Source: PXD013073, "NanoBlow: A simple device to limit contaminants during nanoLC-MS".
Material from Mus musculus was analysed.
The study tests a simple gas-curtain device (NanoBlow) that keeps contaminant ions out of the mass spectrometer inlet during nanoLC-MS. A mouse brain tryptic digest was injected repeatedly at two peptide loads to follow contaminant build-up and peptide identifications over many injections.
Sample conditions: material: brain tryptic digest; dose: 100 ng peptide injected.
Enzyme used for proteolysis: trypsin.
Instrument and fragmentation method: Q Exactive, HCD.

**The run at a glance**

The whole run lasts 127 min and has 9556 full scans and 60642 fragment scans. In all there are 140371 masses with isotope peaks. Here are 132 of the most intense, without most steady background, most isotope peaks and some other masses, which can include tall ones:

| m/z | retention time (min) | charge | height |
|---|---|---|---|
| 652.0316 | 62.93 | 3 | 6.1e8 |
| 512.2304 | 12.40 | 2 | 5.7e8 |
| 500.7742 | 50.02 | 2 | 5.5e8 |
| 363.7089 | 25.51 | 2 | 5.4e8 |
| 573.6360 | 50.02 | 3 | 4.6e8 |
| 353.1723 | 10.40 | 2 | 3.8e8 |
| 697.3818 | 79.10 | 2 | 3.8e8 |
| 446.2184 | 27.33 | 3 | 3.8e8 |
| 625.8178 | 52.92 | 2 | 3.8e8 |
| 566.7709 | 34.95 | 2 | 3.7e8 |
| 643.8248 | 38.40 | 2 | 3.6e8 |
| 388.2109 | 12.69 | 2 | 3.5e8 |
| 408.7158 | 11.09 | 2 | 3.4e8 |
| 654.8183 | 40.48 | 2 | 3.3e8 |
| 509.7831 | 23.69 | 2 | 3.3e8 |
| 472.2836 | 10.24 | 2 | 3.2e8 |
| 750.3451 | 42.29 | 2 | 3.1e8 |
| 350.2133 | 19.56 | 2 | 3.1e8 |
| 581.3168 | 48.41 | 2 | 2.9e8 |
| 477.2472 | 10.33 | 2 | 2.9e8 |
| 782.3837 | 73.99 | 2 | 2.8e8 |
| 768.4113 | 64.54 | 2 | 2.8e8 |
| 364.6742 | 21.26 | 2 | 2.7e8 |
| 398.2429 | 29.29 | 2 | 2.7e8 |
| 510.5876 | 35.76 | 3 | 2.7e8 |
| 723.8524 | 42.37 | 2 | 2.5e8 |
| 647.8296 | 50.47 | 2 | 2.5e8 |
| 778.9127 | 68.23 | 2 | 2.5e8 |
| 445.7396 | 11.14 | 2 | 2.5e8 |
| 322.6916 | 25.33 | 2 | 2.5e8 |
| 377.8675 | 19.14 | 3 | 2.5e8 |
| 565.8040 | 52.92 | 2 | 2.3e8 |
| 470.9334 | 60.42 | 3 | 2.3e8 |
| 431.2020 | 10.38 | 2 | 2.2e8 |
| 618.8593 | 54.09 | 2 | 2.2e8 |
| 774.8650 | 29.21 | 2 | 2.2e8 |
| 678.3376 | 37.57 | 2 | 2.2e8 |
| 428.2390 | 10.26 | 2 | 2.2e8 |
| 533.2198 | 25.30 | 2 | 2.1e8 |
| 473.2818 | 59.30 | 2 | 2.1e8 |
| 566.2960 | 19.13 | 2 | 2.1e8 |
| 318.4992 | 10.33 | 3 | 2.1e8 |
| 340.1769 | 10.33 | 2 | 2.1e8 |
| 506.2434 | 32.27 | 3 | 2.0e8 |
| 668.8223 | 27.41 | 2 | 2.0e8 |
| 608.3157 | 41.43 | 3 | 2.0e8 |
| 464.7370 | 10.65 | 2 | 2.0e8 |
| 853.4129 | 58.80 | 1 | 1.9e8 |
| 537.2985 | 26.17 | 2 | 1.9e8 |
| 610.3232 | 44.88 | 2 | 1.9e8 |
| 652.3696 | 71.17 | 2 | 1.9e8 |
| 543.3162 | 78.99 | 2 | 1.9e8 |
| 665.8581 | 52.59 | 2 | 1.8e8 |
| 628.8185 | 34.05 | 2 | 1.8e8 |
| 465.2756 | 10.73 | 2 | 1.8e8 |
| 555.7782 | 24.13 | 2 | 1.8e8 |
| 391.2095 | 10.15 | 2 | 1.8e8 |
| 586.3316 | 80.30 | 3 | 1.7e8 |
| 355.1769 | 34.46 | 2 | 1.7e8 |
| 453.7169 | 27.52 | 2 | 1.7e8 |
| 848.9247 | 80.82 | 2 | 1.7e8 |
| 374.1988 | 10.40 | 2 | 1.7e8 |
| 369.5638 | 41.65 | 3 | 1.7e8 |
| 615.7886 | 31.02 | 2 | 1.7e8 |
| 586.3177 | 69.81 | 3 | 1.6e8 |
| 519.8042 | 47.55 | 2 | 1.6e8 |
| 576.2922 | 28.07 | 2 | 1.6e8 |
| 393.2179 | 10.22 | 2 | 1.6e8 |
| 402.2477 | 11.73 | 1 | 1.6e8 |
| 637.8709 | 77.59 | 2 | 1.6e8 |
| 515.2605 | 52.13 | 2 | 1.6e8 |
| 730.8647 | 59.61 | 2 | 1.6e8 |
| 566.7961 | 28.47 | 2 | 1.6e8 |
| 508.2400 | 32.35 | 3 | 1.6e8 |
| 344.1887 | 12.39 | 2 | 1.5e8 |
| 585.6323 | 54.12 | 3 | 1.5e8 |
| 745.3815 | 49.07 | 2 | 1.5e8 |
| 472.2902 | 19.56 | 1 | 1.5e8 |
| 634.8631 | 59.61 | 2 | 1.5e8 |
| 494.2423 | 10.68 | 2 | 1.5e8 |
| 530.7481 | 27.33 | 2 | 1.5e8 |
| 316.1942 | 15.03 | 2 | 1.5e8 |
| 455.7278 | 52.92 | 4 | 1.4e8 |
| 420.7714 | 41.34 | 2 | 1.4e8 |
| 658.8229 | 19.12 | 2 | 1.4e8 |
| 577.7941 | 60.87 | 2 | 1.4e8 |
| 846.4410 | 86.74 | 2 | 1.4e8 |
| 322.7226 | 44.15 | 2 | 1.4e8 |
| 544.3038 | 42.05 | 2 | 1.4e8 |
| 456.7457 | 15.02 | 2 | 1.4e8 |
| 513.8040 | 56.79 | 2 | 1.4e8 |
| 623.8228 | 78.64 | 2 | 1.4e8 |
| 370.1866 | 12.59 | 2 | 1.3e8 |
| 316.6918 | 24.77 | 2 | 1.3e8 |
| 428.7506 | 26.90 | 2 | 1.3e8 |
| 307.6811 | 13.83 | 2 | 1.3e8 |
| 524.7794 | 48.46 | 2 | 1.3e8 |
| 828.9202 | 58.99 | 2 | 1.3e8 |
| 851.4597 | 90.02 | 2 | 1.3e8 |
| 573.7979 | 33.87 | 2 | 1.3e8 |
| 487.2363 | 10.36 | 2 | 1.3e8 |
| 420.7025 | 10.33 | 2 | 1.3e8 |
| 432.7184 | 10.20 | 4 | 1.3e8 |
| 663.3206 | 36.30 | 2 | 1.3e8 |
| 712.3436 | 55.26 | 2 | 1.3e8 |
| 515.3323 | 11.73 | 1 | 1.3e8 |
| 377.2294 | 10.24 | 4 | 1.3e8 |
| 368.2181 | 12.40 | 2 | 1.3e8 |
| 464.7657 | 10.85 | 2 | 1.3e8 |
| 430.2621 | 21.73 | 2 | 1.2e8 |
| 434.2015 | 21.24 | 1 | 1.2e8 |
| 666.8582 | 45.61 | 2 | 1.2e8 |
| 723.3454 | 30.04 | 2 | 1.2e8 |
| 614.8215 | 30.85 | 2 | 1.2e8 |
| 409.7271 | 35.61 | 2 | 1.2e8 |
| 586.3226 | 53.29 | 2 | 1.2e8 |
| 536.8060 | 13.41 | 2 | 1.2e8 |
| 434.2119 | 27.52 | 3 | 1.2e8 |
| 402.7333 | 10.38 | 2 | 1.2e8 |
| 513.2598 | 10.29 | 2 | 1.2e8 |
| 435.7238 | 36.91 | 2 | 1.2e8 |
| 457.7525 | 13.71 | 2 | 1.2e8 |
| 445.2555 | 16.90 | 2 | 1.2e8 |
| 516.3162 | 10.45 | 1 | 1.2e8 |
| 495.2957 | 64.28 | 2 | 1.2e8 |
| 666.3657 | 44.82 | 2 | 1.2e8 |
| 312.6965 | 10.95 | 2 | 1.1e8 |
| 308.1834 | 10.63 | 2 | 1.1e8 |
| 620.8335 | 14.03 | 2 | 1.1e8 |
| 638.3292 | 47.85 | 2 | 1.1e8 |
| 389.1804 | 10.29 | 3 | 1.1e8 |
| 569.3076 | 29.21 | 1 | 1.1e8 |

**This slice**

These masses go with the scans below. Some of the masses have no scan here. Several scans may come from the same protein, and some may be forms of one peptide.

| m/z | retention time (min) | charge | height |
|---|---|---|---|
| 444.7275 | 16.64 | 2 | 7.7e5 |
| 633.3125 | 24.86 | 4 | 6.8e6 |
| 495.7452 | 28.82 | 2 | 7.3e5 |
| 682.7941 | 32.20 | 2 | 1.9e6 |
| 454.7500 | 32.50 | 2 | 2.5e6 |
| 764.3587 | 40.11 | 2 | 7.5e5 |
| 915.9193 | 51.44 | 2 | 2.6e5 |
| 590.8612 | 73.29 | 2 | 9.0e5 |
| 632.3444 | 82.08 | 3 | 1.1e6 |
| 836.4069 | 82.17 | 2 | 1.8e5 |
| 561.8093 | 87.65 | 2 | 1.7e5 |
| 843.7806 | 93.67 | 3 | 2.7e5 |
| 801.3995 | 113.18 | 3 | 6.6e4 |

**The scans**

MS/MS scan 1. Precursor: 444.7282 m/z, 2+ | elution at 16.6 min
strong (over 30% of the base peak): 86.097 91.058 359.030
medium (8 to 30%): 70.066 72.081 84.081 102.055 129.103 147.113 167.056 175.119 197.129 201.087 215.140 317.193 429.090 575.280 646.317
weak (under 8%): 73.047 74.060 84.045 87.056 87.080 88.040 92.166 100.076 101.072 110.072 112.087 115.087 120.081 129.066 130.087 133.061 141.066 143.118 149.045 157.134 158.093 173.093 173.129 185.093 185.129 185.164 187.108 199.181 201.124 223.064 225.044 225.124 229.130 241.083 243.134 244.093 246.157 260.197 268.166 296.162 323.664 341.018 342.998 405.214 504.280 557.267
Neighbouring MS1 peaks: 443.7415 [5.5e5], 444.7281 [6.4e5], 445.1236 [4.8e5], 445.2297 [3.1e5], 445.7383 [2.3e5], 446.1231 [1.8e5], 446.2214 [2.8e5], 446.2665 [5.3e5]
Peak annotations: 175.119 (y1 +R), 246.157 (y2 +A), 317.193 (y3 +A), 575.280 (y5 +EE), 646.317 (y6 +A), 323.664 (y6(2+)), 243.134 (b2 +EL), 158.093 (y1-17), 229.130 (y2-17), 557.267 (y5-18), 225.124 (b2-18), 296.162 (b3-18), 102.055 (a1), 215.140 (a2), 84.045 (imm. E-18), 86.097 (imm. L/I), 112.087 (imm. R-17)
Possible sequences:
#1 ELAEEAAR - near certain
Protein: Plectin (Plec, Q9QXS1)

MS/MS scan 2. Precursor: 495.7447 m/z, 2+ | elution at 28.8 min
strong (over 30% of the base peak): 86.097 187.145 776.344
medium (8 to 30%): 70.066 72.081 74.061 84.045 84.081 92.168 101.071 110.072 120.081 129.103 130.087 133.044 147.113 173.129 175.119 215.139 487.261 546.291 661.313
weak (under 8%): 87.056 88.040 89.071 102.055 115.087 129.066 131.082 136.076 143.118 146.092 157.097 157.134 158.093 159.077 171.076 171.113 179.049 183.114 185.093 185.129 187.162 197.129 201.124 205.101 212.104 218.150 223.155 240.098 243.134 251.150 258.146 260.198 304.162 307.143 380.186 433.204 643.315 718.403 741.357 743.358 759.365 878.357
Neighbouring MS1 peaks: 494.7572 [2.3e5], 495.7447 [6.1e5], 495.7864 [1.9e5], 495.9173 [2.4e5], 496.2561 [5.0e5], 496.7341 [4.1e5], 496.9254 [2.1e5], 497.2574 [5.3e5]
Peak annotations: 175.119 (y1 +R), 304.162 (y2 +E), 433.204 (y3 +E), 546.291 (y4 +L), 661.313 (y5 +D), 776.344 (y6 +D), 215.139 (b2 +TI), 158.093 (y1-17), 197.129 (b2-18), 74.061 (a1), 187.145 (a2), 243.134 (internal LE), 84.045 (imm. E-18), 86.097 (imm. L/I), 88.040 (imm. D), 102.055 (imm. E)
Possible sequences:
#1 TIDDLEER - likely
#2 TLDDLEER - long shot
Protein: a variant or close relative of Tropomyosin alpha-3 chain (Tpm3, P21107)

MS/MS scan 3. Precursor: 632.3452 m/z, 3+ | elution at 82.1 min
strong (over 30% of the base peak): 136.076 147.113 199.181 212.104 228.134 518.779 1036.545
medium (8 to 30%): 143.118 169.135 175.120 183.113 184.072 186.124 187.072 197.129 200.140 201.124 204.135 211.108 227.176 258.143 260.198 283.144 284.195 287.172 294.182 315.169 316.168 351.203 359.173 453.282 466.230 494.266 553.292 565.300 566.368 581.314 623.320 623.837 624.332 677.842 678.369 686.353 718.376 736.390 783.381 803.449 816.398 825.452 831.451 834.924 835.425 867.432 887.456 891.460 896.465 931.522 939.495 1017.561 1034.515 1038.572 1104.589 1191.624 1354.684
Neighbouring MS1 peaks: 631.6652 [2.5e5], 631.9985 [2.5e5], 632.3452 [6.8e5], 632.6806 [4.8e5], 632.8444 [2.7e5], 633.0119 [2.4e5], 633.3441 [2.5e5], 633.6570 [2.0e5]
Peak annotations: 147.113 (y1 +K), 294.182 (y2 +F), 197.129 (y3(2+) +V), 581.314 (y5 +GM), 718.376 (y6 +H), 831.451 (y7 +L), 1017.561 (y9 +SV), 1104.589 (y10 +S), 1191.624 (y11 +S), 1354.684 (y12 +Y), 677.842 (y12(2+)), 834.924 (y16(2+)), 891.460 (y17(2+) +L), 227.176 (b2 +IL), 284.195 (b3 +G), 199.181 (a2), 315.169 (internal LGSG), 136.076 (imm. Y), 835.425 (y16(2+) M+1)
Possible sequences:
#1 ILGSGIYSSSVLHGMVFK - near certain
Protein: T-complex protein 1 subunit theta (Cct8, P42932)

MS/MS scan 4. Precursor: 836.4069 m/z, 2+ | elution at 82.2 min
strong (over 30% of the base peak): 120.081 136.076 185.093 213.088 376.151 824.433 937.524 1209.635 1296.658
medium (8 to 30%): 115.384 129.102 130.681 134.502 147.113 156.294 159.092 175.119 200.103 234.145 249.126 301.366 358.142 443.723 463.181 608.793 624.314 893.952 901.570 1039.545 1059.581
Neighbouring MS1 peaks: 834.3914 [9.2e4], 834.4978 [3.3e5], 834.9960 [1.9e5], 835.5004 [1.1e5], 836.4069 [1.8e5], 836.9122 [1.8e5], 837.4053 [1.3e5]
Peak annotations: 147.113 (y1 +K), 624.314 (y5), 824.433 (y7 +SL), 937.524 (y8 +I), 1209.635 (y11 +GNT), 1296.658 (y12 +S), 213.088 (b2 +DP), 376.151 (b3 +Y), 463.181 (b4 +S), 129.102 (y1-18), 358.142 (b3-18), 185.093 (a2), 200.103 (internal QA), 120.081 (imm. F), 136.076 (imm. Y)
Possible sequences:
#1 DPYSGNTISLFQAMK - near certain
Protein: Plectin (Plec, Q9QXS1)

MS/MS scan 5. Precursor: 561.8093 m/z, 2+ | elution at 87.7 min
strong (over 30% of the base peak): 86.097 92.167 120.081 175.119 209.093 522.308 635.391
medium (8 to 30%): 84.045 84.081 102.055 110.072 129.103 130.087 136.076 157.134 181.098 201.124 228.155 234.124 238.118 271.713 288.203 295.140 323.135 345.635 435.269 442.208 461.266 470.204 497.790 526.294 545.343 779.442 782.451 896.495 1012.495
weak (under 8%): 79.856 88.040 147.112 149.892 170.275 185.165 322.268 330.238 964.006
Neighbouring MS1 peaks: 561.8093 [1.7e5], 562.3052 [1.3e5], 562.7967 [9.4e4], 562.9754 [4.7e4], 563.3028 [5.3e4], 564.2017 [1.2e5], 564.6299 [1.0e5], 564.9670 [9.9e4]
Peak annotations: 175.119 (y1 +R), 288.203 (y2 +L), 435.269 (y3 +F), 522.308 (y4 +S), 635.391 (y5 +L), 782.451 (y6 +F), 896.495 (y8 +GG), 209.093 (b2-18), 323.135 (b4-18), 470.204 (b5-18), 102.055 (a1), 201.124 (internal LS), 84.045 (imm. E-18), 86.097 (imm. L/I), 120.081 (imm. F)
Possible sequences:
#1 EPGGFLSFLR - near certain
Protein: Ankyrin-1 (Ank1, Q02357)

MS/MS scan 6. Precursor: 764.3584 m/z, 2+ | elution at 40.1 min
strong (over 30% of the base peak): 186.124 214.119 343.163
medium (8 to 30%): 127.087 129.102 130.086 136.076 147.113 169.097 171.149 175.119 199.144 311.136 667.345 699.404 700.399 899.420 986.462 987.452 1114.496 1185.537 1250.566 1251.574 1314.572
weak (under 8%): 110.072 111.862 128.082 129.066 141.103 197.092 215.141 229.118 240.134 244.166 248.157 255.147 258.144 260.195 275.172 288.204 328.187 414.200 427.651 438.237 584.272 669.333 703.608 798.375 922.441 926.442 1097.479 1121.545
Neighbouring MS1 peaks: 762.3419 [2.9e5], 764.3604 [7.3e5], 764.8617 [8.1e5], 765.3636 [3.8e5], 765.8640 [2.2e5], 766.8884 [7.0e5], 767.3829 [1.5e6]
Peak annotations: 147.113 (y1 +K), 669.333 (y5), 798.375 (y6 +E), 899.420 (y7 +T), 986.462 (y8 +S), 1114.496 (y9 +Q), 1185.537 (y10 +A), 1314.572 (y11 +E), 214.119 (b2 +NV), 343.163 (b3 +E), 414.200 (b4 +A), 129.102 (y1-18), 130.086 (y1-17), 1097.479 (y9-17), 1121.545 (y10-64), 584.272 (y10-18(2+)), 197.092 (b2-17), 186.124 (a2), 229.118 (internal VE)
Possible sequences:
#1 NVEAQSTEEM[Oxidation]FVK - near certain
Protein: Leukocyte surface antigen CD47 (Cd47, A0A2R8W6P0)

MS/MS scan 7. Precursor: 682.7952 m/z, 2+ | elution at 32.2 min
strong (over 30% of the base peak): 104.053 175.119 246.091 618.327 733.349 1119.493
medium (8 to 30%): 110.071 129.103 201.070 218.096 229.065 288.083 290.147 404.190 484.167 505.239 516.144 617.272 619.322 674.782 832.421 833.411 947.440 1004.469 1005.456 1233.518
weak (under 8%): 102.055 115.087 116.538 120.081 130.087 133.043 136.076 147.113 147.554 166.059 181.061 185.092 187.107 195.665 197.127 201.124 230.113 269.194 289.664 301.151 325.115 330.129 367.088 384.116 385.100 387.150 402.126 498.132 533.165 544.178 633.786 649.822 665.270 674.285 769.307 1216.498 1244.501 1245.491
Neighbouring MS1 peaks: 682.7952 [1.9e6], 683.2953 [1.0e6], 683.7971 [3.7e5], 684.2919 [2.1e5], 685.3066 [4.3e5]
Peak annotations: 175.119 (y1 +R), 290.147 (y2 +D), 404.190 (y3 +N), 505.239 (y4 +T), 618.327 (y5 +L), 733.349 (y6 +D), 832.421 (y7 +V), 947.440 (y8 +D), 1004.469 (y9 +G), 1119.493 (y10 +N[Deamidated]), 617.272 (y11(2+) +N), 246.091 (b2 +MN), 533.165 (b5 +N[Deamidated]GD), 1216.498 (y11-17), 229.065 (b2-17), 516.144 (b5-17), 218.096 (a2), 674.285 (precursor-17(2+)), 288.083 (internal N[Deamidated]GD), 330.129 (internal DVD), 387.150 (internal N[Deamidated]GDV), 402.126 (internal NN[Deamidated]GD), 104.053 (imm. M)
Possible sequences:
#1 MNN[Deamidated]GDVDLTNDR - near certain
Protein: Contactin-1 (Cntn1, P12960)

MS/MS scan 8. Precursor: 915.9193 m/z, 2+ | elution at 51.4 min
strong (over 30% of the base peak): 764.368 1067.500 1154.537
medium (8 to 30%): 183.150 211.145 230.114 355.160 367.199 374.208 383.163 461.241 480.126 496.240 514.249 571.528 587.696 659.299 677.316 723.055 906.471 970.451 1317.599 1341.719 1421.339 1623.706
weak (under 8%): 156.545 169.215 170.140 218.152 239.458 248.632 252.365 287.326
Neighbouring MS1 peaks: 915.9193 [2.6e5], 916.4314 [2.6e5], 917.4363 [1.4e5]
Peak annotations: 218.152 (y2 +AK), 970.451 (y10), 1067.500 (y11 +P), 1154.537 (y12 +S), 1317.599 (y13 +Y), 659.299 (y13(2+)), 764.368 (y15(2+) +PL), 514.249 (b5), 677.316 (b6 +Y), 383.163 (b4-18), 496.240 (b5-18), 183.150 (internal PL-28), 211.145 (internal PL), 230.114 (internal SAA), 374.208 (internal PLY), 461.241 (internal SPLY)
Possible sequences:
#1 ESSPLYSPGFSDSTSAAK - very likely
Protein: Microtubule-associated protein 1B (Map1b, P14873)

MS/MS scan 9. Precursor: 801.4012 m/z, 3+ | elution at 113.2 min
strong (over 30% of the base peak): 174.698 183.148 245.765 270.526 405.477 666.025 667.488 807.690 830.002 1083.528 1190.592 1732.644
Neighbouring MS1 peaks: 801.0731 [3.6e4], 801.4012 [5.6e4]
Peak annotations: nothing assigned
Possible sequences: no confident match

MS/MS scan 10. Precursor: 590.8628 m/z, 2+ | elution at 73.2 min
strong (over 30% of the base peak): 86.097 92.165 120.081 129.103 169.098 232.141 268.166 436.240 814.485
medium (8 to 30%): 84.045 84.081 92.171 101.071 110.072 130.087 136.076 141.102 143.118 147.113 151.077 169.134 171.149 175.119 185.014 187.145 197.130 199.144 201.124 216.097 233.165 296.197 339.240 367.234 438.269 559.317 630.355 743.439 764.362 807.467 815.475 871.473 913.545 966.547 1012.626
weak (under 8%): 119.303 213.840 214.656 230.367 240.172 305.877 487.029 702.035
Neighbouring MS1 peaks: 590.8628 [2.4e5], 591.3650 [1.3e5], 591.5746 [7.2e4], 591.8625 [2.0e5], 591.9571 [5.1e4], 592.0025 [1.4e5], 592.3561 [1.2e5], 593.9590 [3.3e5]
Peak annotations: 175.119 (y1 +R), 232.141 (y2 +G), 559.317 (y5 +VLD), 630.355 (y6 +A), 743.439 (y7 +I), 814.485 (y8 +A), 913.545 (y9 +V), 1012.626 (y10 +V), 169.098 (b2 +AP), 268.166 (b3 +V), 367.234 (b4 +V), 438.269 (b5 +A), 141.102 (a2), 240.172 (a3), 339.240 (a4), 296.197 (internal PVV), 86.097 (imm. L/I)
Possible sequences:
#1 APVVAIAVLDGR - near certain
Protein: Lethal(2) giant larvae protein homolog 1 (Llgl1, Q80Y17)

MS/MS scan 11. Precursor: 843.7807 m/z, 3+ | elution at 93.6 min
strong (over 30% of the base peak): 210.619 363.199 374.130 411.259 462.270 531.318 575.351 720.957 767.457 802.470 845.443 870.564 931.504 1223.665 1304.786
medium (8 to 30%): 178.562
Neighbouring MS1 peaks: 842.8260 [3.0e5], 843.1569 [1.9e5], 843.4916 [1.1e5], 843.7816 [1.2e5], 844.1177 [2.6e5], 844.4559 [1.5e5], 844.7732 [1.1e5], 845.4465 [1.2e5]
Peak annotations: 363.199 (y3 +STR), 462.270 (y4 +V), 575.351 (y5 +L), 802.470 (y7 +QV), 931.504 (y8 +E), 845.443 (y15(2+)), 411.259 (b4-18)
Possible sequences:
#1 ITTIQGPEPGALQEYEQVLVSTR - very likely
Protein: Ankyrin-1 (Ank1, Q02357)

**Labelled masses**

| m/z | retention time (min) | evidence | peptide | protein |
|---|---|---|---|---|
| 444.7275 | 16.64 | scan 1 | ELAEEAAR | Plec |
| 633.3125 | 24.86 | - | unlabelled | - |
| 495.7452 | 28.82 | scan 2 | TIDDLEER (I or L uncertain) | a variant or close relative of Tpm3 |
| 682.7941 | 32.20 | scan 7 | MNN[Deamidated]GDVDLTNDR | Cntn1 |
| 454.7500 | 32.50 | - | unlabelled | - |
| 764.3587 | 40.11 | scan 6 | NVEAQSTEEM[Oxidation]FVK | Cd47 |
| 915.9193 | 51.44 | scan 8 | ESSPLYSPGFSDSTSAAK | Map1b |
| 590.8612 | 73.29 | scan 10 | APVVAIAVLDGR | Llgl1 |
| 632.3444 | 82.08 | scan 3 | ILGSGIYSSSVLHGMVFK | Cct8 |
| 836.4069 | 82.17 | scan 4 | DPYSGNTISLFQAMK | Plec |
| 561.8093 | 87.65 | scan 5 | EPGGFLSFLR | Ank1 |
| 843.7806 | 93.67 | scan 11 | ITTIQGPEPGALQEYEQVLVSTR | Ank1 |
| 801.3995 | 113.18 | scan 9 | unlabelled | - |

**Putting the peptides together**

- Scans 1 and 4: 2 peptides of Plectin (Plec, Q9QXS1). These scans cover residues 1943-1950 and 3582-3596 of its 4691 residues.
- Scans 5 and 11: 2 peptides of Ankyrin-1 (Ank1, Q02357). These scans cover residues 1331-1340 and 1725-1747 of its 1862 residues.